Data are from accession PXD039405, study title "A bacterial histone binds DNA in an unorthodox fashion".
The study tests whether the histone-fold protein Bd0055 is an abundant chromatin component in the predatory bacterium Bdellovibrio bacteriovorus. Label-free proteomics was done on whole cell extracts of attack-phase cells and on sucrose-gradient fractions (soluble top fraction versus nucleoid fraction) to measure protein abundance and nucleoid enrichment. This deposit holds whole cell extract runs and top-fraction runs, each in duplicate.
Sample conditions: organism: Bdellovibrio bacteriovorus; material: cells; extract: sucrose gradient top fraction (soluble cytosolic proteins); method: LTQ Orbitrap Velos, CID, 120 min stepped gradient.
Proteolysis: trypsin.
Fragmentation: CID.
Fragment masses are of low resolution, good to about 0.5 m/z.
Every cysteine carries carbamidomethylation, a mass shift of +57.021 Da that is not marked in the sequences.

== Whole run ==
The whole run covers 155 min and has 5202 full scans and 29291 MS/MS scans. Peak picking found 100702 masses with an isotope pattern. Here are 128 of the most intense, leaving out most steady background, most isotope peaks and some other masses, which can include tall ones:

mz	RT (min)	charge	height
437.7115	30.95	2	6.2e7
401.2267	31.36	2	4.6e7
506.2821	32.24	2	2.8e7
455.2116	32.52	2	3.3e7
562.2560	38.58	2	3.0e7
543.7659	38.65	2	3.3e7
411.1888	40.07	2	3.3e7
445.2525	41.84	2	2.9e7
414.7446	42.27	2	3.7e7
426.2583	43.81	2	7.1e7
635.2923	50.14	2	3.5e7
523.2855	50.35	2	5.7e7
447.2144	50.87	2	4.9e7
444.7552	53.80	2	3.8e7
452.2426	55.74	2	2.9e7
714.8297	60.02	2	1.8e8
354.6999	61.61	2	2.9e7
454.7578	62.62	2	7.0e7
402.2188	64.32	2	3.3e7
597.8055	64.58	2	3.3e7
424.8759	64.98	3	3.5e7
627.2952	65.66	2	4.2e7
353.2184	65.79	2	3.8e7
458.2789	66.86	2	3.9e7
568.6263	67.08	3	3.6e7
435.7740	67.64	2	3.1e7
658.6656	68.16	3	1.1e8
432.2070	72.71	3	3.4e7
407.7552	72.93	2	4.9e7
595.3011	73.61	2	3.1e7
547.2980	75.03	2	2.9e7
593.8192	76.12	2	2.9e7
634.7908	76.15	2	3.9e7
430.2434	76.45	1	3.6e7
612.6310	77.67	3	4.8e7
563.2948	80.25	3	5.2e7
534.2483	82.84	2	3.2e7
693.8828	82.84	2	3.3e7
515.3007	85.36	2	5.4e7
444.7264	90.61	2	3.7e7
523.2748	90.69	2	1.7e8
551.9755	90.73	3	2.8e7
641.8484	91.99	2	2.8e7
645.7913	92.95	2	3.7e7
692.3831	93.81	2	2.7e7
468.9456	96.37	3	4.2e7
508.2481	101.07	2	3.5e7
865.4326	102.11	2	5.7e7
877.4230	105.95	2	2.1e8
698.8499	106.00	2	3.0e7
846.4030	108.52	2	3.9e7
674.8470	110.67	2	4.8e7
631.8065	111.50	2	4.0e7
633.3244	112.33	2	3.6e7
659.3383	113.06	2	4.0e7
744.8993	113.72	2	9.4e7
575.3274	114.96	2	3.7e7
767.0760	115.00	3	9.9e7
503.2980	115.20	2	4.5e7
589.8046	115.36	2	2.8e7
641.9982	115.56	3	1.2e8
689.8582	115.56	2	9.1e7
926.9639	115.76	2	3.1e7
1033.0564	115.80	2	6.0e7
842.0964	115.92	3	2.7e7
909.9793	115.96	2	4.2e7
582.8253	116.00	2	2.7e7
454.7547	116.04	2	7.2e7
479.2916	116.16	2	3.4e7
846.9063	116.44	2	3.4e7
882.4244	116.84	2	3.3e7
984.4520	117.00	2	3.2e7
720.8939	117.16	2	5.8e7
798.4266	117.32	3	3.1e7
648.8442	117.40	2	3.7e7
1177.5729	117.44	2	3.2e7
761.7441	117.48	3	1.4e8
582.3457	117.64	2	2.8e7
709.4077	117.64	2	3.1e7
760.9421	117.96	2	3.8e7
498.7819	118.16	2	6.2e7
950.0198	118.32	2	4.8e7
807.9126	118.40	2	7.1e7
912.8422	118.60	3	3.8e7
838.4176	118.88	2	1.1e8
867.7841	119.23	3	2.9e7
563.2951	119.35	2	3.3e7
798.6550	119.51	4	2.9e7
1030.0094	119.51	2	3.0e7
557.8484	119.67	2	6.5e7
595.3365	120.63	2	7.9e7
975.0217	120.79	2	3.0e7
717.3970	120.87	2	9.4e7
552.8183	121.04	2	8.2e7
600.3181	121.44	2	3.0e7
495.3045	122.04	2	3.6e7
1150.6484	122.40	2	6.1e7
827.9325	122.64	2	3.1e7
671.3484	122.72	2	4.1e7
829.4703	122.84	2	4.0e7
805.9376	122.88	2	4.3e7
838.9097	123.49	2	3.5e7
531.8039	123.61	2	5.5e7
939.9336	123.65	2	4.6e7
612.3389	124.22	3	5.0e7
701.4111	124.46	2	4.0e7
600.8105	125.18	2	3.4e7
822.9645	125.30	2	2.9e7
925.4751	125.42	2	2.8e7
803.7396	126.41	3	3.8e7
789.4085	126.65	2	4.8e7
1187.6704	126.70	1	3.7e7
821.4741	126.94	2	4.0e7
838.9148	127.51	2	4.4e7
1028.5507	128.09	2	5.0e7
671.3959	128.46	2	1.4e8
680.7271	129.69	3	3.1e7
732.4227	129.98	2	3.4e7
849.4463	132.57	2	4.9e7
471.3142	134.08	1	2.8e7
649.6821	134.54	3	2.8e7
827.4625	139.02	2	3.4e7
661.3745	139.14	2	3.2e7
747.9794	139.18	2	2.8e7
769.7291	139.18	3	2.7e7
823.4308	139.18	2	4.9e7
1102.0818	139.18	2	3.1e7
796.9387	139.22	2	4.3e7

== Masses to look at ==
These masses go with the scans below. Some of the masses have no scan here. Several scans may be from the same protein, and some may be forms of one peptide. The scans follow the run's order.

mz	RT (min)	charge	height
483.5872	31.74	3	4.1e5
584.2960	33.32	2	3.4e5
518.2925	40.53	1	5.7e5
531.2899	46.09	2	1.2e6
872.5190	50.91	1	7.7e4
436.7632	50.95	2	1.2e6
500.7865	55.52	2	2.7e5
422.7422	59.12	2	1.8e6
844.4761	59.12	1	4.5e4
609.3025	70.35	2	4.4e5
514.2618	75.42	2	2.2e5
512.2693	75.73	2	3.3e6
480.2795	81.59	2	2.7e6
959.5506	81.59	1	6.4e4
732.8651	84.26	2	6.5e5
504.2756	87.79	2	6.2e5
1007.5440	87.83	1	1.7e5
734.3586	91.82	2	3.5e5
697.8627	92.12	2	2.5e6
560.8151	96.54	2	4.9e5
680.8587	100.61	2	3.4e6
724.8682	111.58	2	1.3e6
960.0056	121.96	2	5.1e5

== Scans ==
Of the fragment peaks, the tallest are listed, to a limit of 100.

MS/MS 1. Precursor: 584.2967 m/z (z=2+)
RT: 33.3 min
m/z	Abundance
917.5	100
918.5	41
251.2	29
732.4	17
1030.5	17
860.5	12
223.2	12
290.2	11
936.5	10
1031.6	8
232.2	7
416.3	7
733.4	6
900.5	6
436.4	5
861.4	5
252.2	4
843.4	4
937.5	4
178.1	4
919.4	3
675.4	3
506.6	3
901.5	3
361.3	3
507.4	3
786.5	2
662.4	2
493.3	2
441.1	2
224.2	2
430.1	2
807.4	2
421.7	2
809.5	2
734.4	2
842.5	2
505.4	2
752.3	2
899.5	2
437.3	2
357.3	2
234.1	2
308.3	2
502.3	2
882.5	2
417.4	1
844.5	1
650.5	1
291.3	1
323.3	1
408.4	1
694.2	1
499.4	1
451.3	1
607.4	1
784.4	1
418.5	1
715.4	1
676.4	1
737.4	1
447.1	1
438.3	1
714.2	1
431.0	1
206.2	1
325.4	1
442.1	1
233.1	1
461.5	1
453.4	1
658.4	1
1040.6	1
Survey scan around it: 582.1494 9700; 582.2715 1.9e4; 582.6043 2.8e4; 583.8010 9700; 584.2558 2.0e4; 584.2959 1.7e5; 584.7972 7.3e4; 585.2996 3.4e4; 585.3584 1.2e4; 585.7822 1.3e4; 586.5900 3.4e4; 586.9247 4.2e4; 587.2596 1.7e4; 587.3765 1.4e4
Identified fragments: 232.2 y2, 361.3 y3, 675.4 y6, 732.4 y7, 860.5 y8, 917.5 y9, 1030.5 y10, 251.2 b2, 436.4 b4, 936.5 b9, 843.4 y8-NH3, 900.5 y9-NH3, 290.2 b3-H2O, 223.2 a2, 437.3 b4+i, 733.4 y7+i, 844.5 y8-NH3+i, 861.4 y8+i, 901.5 y9-NH3+i, 918.5 y9+i, 937.5 b9+i, 1031.6 y10+i
Candidate: HLGQGNSLEGR
Confidence: very strong, 99%
From: phosphoribosylaminoimidazolesuccinocarboxamide synthase (Bd3007, Q6MIY7)

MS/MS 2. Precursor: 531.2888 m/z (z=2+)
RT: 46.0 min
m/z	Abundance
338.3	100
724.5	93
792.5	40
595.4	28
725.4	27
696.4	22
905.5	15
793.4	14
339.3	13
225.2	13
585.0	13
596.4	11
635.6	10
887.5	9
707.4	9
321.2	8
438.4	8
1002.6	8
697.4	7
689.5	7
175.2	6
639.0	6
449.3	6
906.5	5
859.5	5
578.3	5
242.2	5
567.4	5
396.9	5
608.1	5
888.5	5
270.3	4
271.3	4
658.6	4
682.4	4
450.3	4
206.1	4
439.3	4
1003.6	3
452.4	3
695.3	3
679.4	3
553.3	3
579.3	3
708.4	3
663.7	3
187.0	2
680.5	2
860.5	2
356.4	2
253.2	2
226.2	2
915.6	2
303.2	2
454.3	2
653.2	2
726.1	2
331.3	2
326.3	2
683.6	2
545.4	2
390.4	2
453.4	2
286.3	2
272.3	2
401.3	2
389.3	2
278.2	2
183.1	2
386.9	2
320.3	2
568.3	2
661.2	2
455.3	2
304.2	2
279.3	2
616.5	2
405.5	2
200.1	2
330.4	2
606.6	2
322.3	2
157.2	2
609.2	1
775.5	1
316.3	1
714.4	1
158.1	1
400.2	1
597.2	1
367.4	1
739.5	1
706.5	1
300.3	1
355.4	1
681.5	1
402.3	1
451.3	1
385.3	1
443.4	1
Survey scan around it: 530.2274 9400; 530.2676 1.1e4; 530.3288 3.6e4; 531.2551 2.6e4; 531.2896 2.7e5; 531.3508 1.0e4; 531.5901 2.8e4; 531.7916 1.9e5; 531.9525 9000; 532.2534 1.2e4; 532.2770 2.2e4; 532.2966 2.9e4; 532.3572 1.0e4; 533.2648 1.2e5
Identified fragments: 175.2 y1, 338.3 y2, 596.4 y4, 695.3 y5, 792.5 y6, 396.9 y6(2+), 905.5 y7, 270.3 b2, 595.4 b5, 724.5 b6, 887.5 b7, 321.2 y2-NH3, 253.2 b2-NH3, 707.4 b6-NH3, 242.2 a2, 438.4 a4, 567.4 a5, 696.4 a6, 859.5 a7, 597.2 y4+i, 708.4 b6-NH3+i, 725.4 b6+i, 793.4 y6+i, 906.5 y7+i
Candidate: RIPVEEYR
Confidence: very strong, 99%
From: DNA gyrase subunit A (gyrA, Q6MRR7)

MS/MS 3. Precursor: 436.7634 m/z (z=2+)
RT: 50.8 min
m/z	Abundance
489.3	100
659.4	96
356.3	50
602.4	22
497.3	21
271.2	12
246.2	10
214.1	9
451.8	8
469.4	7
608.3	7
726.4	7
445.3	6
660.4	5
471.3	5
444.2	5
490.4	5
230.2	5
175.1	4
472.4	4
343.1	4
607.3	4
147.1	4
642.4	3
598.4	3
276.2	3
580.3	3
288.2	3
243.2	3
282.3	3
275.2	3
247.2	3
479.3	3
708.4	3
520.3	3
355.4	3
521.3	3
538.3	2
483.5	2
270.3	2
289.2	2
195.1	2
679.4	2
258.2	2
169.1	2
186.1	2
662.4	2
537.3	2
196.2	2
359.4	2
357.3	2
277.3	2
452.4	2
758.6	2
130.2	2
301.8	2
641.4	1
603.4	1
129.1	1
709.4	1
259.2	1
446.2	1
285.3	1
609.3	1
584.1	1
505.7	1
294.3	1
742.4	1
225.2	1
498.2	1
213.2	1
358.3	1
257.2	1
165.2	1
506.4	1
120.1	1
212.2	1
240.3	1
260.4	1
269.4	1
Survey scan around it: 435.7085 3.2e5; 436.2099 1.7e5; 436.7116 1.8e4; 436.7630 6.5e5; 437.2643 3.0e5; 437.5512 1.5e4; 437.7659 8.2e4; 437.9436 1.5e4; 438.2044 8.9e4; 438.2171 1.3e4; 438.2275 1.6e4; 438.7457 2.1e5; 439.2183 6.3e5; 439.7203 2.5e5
Identified fragments: 147.1 y1, 275.2 y2, 489.3 y4, 602.4 y5, 659.4 y6, 214.1 b3, 271.2 b4, 497.3 b6, 598.4 b7, 726.4 b8, 471.3 y4-H2O, 642.4 y6-NH3, 479.3 b6-H2O, 580.3 b7-H2O, 708.4 b8-H2O, 469.4 a6, 490.4 y4+i, 498.2 b6+i, 603.4 y5+i, 660.4 y6+i
Candidate: GGVGIITQK
Confidence: very strong, 99%
From: DNA gyrase subunit A (gyrA, Q6MRR7)

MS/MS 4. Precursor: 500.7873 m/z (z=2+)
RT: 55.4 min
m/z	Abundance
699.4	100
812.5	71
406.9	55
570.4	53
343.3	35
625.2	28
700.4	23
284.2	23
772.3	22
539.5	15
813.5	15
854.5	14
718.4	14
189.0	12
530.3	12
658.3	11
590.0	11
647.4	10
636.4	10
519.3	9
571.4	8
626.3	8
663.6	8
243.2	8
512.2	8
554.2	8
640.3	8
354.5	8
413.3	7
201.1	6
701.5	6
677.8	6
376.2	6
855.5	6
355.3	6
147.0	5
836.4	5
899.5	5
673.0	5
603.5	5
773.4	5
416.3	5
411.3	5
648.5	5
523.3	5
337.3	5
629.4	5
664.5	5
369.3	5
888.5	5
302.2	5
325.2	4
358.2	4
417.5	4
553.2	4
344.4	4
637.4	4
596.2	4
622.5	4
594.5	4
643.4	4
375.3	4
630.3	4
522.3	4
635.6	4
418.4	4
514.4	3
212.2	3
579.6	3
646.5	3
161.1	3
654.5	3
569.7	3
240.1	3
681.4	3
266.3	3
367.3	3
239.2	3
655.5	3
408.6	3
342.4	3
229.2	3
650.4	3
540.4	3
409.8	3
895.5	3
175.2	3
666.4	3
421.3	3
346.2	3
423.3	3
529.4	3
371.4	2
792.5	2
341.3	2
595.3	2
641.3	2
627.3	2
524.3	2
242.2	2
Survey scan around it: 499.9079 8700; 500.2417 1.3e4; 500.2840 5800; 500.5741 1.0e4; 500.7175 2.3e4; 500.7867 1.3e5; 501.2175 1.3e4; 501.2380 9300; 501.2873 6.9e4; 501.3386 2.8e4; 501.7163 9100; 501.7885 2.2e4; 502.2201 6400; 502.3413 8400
Identified fragments: 147.0 y1, 343.3 y3, 570.4 y5, 699.4 y6, 812.5 y7, 406.9 y7(2+), 899.5 y8, 189.0 b2, 302.2 b3, 530.3 b5, 658.3 b6, 854.5 b8, 325.2 y3-H2O, 681.4 y6-H2O, 284.2 b3-H2O, 413.3 b4-H2O, 512.2 b5-H2O, 640.3 b6-H2O, 161.1 a2, 571.4 y5+i, 700.4 y6+i, 813.5 y7+i, 855.5 b8+i
Candidate: TSIEVQPVK
Confidence: very strong, 99%
From: phosphoribosylaminoimidazolesuccinocarboxamide synthase (Bd3007, Q6MIY7)

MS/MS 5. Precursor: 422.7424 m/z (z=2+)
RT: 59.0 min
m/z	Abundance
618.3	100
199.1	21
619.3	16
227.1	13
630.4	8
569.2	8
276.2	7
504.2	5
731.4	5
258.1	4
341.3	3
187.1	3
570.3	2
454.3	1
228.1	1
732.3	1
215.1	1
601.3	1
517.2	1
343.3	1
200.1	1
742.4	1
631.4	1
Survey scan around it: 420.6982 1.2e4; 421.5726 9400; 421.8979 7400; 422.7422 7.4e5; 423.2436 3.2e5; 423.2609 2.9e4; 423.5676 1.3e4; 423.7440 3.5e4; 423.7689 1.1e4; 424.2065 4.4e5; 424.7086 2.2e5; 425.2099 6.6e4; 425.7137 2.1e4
Identified fragments: 276.2 y2, 504.2 y4, 618.3 y5, 731.4 y6, 227.1 b2, 341.3 b3, 454.3 b4, 569.2 b5, 258.1 y2-H2O, 199.1 a2, 570.3 b5+i, 619.3 y5+i, 732.3 y6+i
Candidate: LINIDEK
Confidence: strong, 90%
From: DNA gyrase subunit A (gyrA, Q6MRR7)

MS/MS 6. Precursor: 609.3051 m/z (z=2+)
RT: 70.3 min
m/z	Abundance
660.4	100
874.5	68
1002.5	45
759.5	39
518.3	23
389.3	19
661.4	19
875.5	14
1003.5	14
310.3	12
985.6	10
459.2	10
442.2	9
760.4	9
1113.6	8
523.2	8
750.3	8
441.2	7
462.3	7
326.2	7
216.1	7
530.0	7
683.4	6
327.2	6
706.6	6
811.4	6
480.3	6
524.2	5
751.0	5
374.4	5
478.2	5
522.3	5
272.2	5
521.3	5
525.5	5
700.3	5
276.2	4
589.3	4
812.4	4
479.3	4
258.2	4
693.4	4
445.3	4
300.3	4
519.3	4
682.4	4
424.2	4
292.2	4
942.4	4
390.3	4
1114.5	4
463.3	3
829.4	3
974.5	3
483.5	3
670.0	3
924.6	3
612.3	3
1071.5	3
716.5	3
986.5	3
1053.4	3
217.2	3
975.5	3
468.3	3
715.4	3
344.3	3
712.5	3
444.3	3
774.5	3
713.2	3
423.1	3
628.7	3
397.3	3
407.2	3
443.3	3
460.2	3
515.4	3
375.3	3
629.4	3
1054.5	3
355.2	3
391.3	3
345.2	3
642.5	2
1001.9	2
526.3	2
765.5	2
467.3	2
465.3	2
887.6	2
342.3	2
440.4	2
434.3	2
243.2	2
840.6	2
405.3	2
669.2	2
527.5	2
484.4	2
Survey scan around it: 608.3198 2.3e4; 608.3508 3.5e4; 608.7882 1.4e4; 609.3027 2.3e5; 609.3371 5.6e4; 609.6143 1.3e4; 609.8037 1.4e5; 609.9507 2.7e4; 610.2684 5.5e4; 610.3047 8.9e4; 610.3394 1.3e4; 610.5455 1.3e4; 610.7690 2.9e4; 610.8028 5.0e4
Identified fragments: 276.2 y2, 389.3 y3, 518.3 y4, 589.3 y5, 660.4 y6, 759.5 y7, 874.5 y8, 1002.5 y9, 216.1 b2, 344.3 b3, 459.2 b4, 700.3 b7, 829.4 b8, 1071.5 b10, 985.6 y9-NH3, 326.2 b3-H2O, 441.2 b4-H2O, 442.2 b4-NH3, 612.3 b6-NH3, 682.4 b7-H2O, 683.4 b7-NH3, 811.4 b8-H2O, 924.6 b9-H2O, 390.3 y3+i, 443.3 b4-NH3+i, 460.2 b4+i, 519.3 y4+i, 661.4 y6+i, 760.4 y7+i, 875.5 y8+i, 986.5 y9-NH3+i, 1003.5 y9+i
Candidate: NTQDVAAELEK
Confidence: very strong, 99%
From: phosphoribosylaminoimidazolesuccinocarboxamide synthase (Bd3007, Q6MIY7)

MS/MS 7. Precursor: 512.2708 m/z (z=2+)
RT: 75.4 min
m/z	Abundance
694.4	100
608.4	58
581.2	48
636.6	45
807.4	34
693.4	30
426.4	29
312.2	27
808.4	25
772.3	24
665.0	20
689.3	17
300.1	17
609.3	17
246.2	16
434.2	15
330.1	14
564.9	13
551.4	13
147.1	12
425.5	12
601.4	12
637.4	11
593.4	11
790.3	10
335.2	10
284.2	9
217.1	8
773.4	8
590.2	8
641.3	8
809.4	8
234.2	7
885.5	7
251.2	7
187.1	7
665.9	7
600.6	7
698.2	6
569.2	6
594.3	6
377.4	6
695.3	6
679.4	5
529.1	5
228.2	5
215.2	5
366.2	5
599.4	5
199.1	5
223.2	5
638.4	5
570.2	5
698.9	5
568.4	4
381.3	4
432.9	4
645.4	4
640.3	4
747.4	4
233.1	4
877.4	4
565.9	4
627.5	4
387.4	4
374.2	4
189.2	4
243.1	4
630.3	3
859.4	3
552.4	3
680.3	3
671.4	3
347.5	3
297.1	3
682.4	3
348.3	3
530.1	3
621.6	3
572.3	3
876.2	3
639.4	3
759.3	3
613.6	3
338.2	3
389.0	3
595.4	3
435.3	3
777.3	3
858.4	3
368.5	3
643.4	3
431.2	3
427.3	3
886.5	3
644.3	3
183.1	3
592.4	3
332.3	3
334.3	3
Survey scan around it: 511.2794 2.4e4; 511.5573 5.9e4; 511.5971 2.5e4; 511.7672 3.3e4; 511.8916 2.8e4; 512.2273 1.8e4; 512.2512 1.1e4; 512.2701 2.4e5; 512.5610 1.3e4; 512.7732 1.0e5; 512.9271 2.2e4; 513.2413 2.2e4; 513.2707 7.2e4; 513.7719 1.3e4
Identified fragments: 147.1 y1, 234.2 y2, 335.2 y3, 434.2 y4, 581.2 y5, 694.4 y6, 807.4 y7, 217.1 b2, 330.1 b3, 590.2 b5, 689.3 b6, 877.4 b8, 199.1 b2-H2O, 312.2 b3-H2O, 572.3 b5-H2O, 671.4 b6-H2O, 772.3 b7-H2O, 859.4 b8-H2O, 435.3 y4+i, 695.3 y6+i, 773.4 b7-H2O+i
Candidate: DTILM(+15.99)VTSK
Confidence: very strong, 99%
From: DNA gyrase subunit A (gyrA, Q6MRR7)

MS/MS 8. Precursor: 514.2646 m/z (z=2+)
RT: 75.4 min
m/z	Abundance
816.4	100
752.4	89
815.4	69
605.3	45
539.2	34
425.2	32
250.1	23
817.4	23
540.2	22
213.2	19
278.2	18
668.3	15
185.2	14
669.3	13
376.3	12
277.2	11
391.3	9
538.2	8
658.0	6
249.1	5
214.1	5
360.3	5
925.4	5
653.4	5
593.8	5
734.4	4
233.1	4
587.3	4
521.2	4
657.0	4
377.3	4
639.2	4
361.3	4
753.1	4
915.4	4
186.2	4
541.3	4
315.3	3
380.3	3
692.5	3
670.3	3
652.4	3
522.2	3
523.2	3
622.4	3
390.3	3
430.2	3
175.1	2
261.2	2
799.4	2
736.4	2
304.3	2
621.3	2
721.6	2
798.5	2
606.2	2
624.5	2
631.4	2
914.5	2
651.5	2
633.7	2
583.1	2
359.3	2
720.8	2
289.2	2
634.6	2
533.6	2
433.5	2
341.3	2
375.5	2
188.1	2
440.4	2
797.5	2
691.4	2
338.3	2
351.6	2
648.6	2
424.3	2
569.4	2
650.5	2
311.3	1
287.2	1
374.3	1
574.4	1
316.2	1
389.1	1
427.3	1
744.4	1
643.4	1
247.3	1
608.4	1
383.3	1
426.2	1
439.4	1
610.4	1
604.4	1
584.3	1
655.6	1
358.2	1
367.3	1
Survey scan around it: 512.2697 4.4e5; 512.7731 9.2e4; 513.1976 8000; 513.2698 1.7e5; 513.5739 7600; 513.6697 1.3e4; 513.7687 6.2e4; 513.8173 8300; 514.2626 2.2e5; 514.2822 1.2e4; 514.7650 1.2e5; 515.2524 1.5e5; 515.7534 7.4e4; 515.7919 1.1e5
Identified fragments: 175.1 y1, 376.3 y3, 539.2 y4, 668.3 y5, 815.4 y6, 213.2 b2, 360.3 b3, 652.4 b5, 185.2 a2, 377.3 y3+i
Candidate: IVFEYSNR
Confidence: very strong, 99%
From: phosphoribosylaminoimidazolesuccinocarboxamide synthase (Bd3007, Q6MIY7)

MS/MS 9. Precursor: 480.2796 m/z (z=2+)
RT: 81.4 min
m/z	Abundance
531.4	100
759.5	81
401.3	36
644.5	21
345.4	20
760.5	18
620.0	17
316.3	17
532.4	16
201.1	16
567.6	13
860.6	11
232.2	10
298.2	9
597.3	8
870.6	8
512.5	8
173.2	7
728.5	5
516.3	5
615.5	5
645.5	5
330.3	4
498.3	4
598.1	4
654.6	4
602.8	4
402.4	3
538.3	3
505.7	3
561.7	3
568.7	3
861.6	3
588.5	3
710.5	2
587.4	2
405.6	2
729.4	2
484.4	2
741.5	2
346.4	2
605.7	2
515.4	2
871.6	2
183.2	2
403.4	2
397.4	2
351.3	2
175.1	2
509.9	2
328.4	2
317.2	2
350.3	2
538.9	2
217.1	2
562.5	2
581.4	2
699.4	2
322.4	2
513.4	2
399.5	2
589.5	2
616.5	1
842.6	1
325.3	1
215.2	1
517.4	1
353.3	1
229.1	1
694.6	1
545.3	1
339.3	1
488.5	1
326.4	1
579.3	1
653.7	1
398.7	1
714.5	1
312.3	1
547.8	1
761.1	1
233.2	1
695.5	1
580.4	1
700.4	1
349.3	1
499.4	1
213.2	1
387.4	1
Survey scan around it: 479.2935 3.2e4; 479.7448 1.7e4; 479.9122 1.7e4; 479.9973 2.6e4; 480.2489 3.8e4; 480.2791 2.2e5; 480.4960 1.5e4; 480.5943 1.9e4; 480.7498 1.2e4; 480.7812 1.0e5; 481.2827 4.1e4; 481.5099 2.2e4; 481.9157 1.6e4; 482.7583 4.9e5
Identified fragments: 232.2 y2, 345.4 y3, 531.4 y5, 644.5 y6, 759.5 y7, 860.6 y8, 201.1 b2, 316.3 b3, 516.3 b5, 615.5 b6, 728.5 b7, 741.5 y7-H2O, 298.2 b3-H2O, 498.3 b5-H2O, 710.5 b7-H2O, 173.2 a2, 401.3 a4, 587.4 a6, 499.4 b5-H2O+i, 517.4 b5+i, 532.4 y5+i, 616.5 b6+i, 645.5 y6+i, 729.4 b7+i, 760.5 y7+i, 861.6 y8+i
Candidate: VTDISVLGR
Confidence: very strong, 99%
From: DNA gyrase subunit A (gyrA, Q6MRR7)

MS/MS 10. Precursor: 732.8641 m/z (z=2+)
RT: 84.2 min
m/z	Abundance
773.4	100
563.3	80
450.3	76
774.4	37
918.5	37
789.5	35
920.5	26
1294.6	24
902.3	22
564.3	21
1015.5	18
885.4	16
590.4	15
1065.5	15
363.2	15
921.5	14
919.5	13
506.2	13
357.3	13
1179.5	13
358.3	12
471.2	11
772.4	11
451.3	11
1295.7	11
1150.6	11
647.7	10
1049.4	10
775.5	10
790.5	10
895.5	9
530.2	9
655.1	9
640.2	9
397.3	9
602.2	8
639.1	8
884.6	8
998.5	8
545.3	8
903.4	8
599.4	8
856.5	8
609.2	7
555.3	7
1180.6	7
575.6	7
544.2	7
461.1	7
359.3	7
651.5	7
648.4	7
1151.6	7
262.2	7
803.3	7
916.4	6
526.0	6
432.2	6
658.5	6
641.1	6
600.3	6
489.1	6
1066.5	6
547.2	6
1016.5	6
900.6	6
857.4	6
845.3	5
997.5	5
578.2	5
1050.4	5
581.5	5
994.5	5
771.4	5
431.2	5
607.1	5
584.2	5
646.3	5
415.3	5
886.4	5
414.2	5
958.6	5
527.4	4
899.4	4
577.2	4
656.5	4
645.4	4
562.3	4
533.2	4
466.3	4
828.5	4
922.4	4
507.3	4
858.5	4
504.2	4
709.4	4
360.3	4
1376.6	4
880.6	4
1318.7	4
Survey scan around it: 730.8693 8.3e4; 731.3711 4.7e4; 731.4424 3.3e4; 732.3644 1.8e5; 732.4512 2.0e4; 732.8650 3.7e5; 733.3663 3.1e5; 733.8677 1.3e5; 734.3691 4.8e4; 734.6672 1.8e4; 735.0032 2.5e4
Identified fragments: 262.2 y2, 363.2 y3, 450.3 y4, 563.3 y5, 789.5 y7, 918.5 y8, 1065.5 y9, 1179.5 y10, 590.4 y10(2+), 1294.6 y11, 547.2 b5, 902.3 b8, 1015.5 b9, 1318.7 b12, 432.2 y4-H2O, 545.3 y5-H2O, 530.2 b5-NH3, 885.4 b8-NH3, 997.5 b9-H2O, 998.5 b9-NH3, 772.4 y7-NH3 or b7-NH3, 451.3 y4+i, 564.3 y5+i, 790.5 y7+i, 886.4 b8-NH3+i, 903.4 b8+i, 919.5 y8+i, 1016.5 b9+i, 1066.5 y9+i, 1180.6 y10+i, 1295.7 y11+i
Candidate: VADNM(+15.99)ELILSTDK
Confidence: very strong, 99%
From: DNA gyrase subunit A (gyrA, Q6MRR7)

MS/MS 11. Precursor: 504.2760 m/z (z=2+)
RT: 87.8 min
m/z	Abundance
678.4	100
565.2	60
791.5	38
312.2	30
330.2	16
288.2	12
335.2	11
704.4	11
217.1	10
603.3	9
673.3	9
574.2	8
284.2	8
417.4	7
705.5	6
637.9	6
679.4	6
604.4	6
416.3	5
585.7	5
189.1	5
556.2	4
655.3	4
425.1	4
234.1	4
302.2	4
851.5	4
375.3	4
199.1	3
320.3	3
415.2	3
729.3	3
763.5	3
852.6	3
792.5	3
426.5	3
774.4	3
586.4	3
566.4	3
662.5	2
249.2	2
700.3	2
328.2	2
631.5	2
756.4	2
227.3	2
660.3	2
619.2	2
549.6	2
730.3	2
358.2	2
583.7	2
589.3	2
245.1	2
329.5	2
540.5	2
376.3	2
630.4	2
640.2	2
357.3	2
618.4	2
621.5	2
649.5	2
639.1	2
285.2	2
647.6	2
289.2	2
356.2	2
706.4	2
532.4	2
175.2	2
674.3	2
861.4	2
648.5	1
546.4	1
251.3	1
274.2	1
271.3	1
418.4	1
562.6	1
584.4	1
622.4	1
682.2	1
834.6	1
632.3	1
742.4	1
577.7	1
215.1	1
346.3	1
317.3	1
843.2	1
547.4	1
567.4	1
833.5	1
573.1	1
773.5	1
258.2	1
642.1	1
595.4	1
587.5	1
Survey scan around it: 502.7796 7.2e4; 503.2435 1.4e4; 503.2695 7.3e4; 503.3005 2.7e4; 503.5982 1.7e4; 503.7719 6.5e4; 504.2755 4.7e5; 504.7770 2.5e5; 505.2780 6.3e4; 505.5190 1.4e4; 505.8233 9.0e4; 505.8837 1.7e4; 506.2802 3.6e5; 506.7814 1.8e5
Relative to scan 7, the neutral mass is about 15.99 Da lighter. The peaks in common include that scan's b2, b3, y2 and y3. Shifted by that mass: that scan's b5 to 574.2, b6 to 673.3, y5 to 565.2, y6 to 678.4, y7 to 791.5.
Identified fragments: 234.1 y2, 335.2 y3, 565.2 y5, 678.4 y6, 791.5 y7, 217.1 b2, 330.2 b3, 574.2 b5, 673.3 b6, 416.3 y4-H2O, 660.3 y6-H2O, 199.1 b2-H2O, 312.2 b3-H2O, 425.1 b4-H2O, 556.2 b5-H2O, 655.3 b6-H2O, 756.4 b7-H2O, 189.1 a2, 302.2 a3, 415.2 a4, 566.4 y5+i, 674.3 b6+i, 679.4 y6+i, 792.5 y7+i
Candidate: DTILMVTSK
Confidence: very strong, 99%
From: DNA gyrase subunit A (gyrA, Q6MRR7)

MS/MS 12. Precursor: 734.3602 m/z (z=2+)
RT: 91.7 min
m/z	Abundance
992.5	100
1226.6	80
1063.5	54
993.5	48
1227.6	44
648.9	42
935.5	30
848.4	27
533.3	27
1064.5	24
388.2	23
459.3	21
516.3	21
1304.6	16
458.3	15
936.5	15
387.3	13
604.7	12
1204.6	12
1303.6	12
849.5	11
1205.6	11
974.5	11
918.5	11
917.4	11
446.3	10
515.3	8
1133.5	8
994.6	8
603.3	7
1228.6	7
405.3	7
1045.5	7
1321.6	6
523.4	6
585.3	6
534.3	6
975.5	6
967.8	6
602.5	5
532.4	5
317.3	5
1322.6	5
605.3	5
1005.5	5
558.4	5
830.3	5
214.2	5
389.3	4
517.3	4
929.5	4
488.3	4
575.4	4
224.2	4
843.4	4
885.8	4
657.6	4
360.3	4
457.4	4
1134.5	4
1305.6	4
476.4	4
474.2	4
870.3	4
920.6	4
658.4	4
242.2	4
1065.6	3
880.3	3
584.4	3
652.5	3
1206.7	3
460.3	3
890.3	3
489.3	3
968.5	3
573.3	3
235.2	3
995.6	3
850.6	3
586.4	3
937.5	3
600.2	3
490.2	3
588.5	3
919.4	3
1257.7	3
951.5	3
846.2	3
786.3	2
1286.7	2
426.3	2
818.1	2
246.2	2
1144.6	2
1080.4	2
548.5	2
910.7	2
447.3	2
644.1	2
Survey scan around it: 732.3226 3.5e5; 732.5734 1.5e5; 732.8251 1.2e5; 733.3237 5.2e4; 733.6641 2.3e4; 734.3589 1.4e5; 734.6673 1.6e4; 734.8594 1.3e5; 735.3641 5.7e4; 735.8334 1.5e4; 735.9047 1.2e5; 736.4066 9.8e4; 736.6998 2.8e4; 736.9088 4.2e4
Identified fragments: 246.2 y2, 317.3 y3, 446.3 y4, 848.4 y7, 935.5 y8, 992.5 y9, 1063.5 y10, 1226.6 y11, 242.2 b2, 405.3 b3, 476.4 b4, 1321.6 b12, 830.3 y7-H2O, 974.5 y9-H2O, 1045.5 y10-H2O, 224.2 b2-H2O, 387.3 b3-H2O, 388.2 b3-NH3, 458.3 b4-H2O, 603.3 b6-NH3, 917.4 b8-H2O, 1005.5 b9-NH3, 1133.5 b10-H2O, 1204.6 b11-H2O, 1303.6 b12-H2O, 1304.6 b12-NH3, 214.2 a2, 459.3 b4-NH3 or y8-H2O(2+), 515.3 b5-H2O or y5-H2O, 516.3 b5-NH3 or y5-NH3, 533.3 b5 or y5, 918.5 b8-NH3 or y8-NH3, 389.3 b3-NH3+i, 447.3 y4+i, 849.5 y7+i, 936.5 y8+i, 993.5 y9+i, 1064.5 y10+i, 1205.6 b11-H2O+i, 1227.6 y11+i, 1305.6 b12-NH3+i
Candidate: QIYAGSEWSEAVK
Confidence: very strong, 99%
From: phosphoribosylaminoimidazolesuccinocarboxamide synthase (Bd3007, Q6MIY7)

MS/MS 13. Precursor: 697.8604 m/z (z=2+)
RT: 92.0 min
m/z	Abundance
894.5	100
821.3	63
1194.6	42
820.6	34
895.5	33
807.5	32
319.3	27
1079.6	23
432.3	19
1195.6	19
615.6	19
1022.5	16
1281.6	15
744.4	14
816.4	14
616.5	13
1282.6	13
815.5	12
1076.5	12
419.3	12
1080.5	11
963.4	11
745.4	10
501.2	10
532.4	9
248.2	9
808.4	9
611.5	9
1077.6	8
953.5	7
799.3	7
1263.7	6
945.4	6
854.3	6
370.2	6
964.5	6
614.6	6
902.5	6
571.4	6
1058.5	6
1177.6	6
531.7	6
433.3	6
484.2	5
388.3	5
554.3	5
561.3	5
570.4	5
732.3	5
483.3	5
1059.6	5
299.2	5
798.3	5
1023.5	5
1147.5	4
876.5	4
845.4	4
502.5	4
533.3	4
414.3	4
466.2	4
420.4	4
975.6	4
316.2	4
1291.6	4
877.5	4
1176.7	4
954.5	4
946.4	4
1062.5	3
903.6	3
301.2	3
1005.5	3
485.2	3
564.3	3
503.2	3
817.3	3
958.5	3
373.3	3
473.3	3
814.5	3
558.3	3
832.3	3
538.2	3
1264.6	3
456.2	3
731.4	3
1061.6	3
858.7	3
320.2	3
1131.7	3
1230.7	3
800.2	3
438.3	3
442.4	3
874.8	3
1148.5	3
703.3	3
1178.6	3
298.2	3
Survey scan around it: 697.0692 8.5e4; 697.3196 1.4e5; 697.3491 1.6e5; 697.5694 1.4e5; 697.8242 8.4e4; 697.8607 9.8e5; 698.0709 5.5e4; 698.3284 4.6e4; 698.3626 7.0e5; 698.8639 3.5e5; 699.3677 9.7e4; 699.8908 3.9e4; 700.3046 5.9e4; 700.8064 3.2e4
Identified fragments: 248.2 y2, 319.3 y3, 432.3 y4, 807.5 y7, 894.5 y8, 1022.5 y9, 1079.6 y10, 1194.6 y11, 1281.6 y12, 316.2 b3, 501.2 b5, 703.3 b7, 816.4 b8, 963.4 b9, 1076.5 b10, 1147.5 b11, 301.2 y3-H2O, 414.3 y4-H2O, 561.3 y5-H2O, 876.5 y8-H2O, 1005.5 y9-NH3, 1061.6 y10-H2O, 1062.5 y10-NH3, 1176.7 y11-H2O, 1177.6 y11-NH3, 1263.7 y12-H2O, 298.2 b3-H2O, 483.3 b5-H2O, 484.2 b5-NH3, 798.3 b8-H2O, 799.3 b8-NH3, 945.4 b9-H2O, 1058.5 b10-H2O, 1230.7 b12-H2O, 433.3 y4+i, 800.2 b8-NH3+i, 808.4 y7+i, 817.3 b8+i, 895.5 y8+i, 964.5 b9+i, 1023.5 y9+i, 1077.6 b10+i, 1080.5 y10+i, 1148.5 b11+i, 1178.6 y11-NH3+i, 1195.6 y11+i, 1282.6 y12+i
Candidate: ISDGQSDIFIATK
Confidence: very strong, 99%
From: DNA gyrase subunit A (gyrA, Q6MRR7)

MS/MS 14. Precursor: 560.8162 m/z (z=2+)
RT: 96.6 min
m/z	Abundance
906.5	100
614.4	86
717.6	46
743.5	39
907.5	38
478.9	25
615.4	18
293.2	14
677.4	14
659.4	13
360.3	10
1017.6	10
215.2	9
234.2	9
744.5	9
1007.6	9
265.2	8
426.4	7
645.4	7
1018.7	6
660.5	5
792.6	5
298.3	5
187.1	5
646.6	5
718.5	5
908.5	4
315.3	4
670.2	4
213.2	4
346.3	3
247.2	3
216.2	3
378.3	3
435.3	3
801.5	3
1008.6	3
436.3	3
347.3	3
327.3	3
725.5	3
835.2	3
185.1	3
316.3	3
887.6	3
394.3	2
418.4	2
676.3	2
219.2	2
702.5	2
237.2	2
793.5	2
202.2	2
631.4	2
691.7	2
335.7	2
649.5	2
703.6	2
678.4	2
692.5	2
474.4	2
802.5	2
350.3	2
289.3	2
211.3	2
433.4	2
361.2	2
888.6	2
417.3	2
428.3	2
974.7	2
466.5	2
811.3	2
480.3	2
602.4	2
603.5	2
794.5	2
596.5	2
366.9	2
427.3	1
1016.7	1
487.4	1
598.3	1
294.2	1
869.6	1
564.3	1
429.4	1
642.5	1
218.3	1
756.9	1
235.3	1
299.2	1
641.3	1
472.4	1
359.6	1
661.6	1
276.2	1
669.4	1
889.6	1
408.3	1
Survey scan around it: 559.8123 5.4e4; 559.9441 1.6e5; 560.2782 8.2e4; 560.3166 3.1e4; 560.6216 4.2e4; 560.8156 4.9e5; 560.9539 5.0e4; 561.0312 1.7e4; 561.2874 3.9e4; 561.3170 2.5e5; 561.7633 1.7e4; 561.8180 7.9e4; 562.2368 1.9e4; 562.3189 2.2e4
Identified fragments: 234.2 y2, 614.4 y6, 743.5 y7, 906.5 y8, 1007.6 y9, 215.2 b2, 378.3 b3, 677.4 b6, 887.6 b8, 426.4 y4-H2O, 725.5 y7-H2O, 360.3 b3-H2O, 659.4 b6-H2O, 187.1 a2, 361.2 b3-H2O+i, 615.4 y6+i, 660.5 b6-H2O+i, 678.4 b6+i, 744.5 y7+i, 888.6 b8+i, 907.5 y8+i, 1008.6 y9+i
Candidate: LTYEGLPLSK
Confidence: very strong, 99%
From: phosphoribosylaminoimidazolesuccinocarboxamide synthase (Bd3007, Q6MIY7)

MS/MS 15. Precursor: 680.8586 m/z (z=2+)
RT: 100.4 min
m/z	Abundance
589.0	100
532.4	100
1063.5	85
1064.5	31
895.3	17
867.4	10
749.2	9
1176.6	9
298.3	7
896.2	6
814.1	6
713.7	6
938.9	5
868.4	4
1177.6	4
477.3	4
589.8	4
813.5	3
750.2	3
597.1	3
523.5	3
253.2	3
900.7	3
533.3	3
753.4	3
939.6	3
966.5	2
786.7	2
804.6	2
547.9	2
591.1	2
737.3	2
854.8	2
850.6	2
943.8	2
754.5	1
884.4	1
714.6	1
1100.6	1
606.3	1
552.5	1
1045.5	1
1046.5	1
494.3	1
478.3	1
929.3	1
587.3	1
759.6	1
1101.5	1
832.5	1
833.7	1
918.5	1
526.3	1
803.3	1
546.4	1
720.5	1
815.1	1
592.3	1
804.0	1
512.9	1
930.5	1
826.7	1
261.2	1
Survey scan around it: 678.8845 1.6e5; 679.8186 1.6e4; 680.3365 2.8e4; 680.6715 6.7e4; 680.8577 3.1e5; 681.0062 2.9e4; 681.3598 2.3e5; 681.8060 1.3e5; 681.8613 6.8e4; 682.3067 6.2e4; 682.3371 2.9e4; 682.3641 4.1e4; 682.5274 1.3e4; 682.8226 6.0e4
Identified fragments: 477.3 y4, 753.4 y6, 867.4 y7, 966.5 y8, 1063.5 y9, 532.4 y9(2+), 1176.6 y10, 589.0 y10(2+), 298.3 b3, 478.3 y4+i, 754.5 y6+i, 868.4 y7+i, 1064.5 y9+i, 1177.6 y10+i
Candidate: AILPVNEFSENK
Confidence: very strong, 99%
From: DNA gyrase subunit A (gyrA, Q6MRR7)

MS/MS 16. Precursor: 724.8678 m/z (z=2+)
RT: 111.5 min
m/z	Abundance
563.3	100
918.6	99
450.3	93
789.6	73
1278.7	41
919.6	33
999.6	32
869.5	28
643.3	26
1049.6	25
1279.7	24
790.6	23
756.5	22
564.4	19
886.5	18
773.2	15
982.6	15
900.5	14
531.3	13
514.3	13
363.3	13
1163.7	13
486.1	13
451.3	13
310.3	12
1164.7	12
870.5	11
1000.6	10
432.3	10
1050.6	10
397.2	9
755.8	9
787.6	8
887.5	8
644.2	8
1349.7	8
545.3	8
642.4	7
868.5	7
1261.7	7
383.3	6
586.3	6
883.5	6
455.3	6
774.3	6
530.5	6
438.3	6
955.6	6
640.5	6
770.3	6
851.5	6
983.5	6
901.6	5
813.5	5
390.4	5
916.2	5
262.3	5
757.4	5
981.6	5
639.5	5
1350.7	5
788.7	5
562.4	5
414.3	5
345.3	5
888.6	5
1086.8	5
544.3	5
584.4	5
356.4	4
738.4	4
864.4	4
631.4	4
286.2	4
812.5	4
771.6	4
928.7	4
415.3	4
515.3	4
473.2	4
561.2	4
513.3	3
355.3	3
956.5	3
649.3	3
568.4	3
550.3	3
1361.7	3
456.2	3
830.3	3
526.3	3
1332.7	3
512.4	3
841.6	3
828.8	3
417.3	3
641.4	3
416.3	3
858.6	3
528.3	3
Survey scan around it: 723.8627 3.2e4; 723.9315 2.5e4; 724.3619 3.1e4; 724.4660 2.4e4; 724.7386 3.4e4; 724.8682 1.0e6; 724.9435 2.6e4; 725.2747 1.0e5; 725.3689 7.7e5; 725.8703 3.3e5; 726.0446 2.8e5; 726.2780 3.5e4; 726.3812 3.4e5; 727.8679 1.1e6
Relative to scan 10, the neutral mass is about 15.99 Da lighter. Shared peaks include that scan's y2, y3, y4, y5, y7 and y8. Moved by the same mass: scan 10's b5 to 531.3, b8 to 886.5, b9 to 999.6, y9 to 1049.6, y10 to 1163.7.
Identified fragments: 262.3 y2, 363.3 y3, 450.3 y4, 563.3 y5, 789.6 y7, 918.6 y8, 1049.6 y9, 1163.7 y10, 1278.7 y11, 1349.7 y12, 286.2 b3, 531.3 b5, 886.5 b8, 999.6 b9, 1086.8 b10, 345.3 y3-H2O, 432.3 y4-H2O, 545.3 y5-H2O, 900.5 y8-H2O, 1261.7 y11-NH3, 1332.7 y12-NH3, 383.3 b4-NH3, 513.3 b5-H2O, 514.3 b5-NH3, 643.3 b6-NH3, 756.5 b7-NH3, 868.5 b8-H2O, 869.5 b8-NH3, 981.6 b9-H2O, 982.6 b9-NH3, 451.3 y4+i, 515.3 b5-NH3+i, 564.4 y5+i, 644.2 b6-NH3+i, 757.4 b7-NH3+i, 790.6 y7+i, 870.5 b8-NH3+i, 887.5 b8+i, 919.6 y8+i, 983.5 b9-NH3+i, 1000.6 b9+i, 1050.6 y9+i, 1164.7 y10+i, 1279.7 y11+i, 1350.7 y12+i
Candidate: VADNMELILSTDK
Confidence: very strong, 99%
From: DNA gyrase subunit A (gyrA, Q6MRR7)

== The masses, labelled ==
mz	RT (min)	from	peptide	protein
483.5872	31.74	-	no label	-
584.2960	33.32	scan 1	HLGQGNSLEGR	phosphoribosylaminoimidazolesuccinocarboxamide synthase (Q6MIY7)
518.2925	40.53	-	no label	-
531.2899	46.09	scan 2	RIPVEEYR	gyrA
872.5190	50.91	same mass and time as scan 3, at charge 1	GGVGIITQK	gyrA
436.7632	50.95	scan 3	GGVGIITQK	gyrA
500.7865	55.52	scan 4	TSIEVQPVK	phosphoribosylaminoimidazolesuccinocarboxamide synthase (Q6MIY7)
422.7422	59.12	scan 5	LINIDEK	gyrA
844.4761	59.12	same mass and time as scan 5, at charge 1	LINIDEK	gyrA
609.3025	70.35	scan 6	NTQDVAAELEK	phosphoribosylaminoimidazolesuccinocarboxamide synthase (Q6MIY7)
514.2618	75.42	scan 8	IVFEYSNR	phosphoribosylaminoimidazolesuccinocarboxamide synthase (Q6MIY7)
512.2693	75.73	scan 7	DTILM(+15.99)VTSK	gyrA
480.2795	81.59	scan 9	VTDISVLGR	gyrA
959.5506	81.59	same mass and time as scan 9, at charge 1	VTDISVLGR	gyrA
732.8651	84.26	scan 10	VADNM(+15.99)ELILSTDK	gyrA
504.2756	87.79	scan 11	DTILMVTSK	gyrA
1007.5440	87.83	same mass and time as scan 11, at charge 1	DTILMVTSK	gyrA
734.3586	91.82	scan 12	QIYAGSEWSEAVK	phosphoribosylaminoimidazolesuccinocarboxamide synthase (Q6MIY7)
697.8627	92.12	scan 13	ISDGQSDIFIATK	gyrA
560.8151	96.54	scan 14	LTYEGLPLSK	phosphoribosylaminoimidazolesuccinocarboxamide synthase (Q6MIY7)
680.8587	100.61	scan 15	AILPVNEFSENK	gyrA
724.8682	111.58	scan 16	VADNMELILSTDK	gyrA
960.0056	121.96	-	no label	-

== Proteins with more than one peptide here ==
- Scans 1, 4, 6, 8, 12 and 14: 6 peptides of phosphoribosylaminoimidazolesuccinocarboxamide synthase (Bd3007, Q6MIY7). These scans cover residues 19-26, 73-81, 115-125, 188-198, 239-248 and 253-265 of its 344 residues.
- Scans 2, 3, 5, 7, 9, 10, 11, 13, 15 and 16: 8 peptides of DNA gyrase subunit A (gyrA, Q6MRR7). These scans cover residues 518-525, 600-611, 654-666, 711-719, 736-744, 758-770, 778-786 and 793-799 of its 827 residues.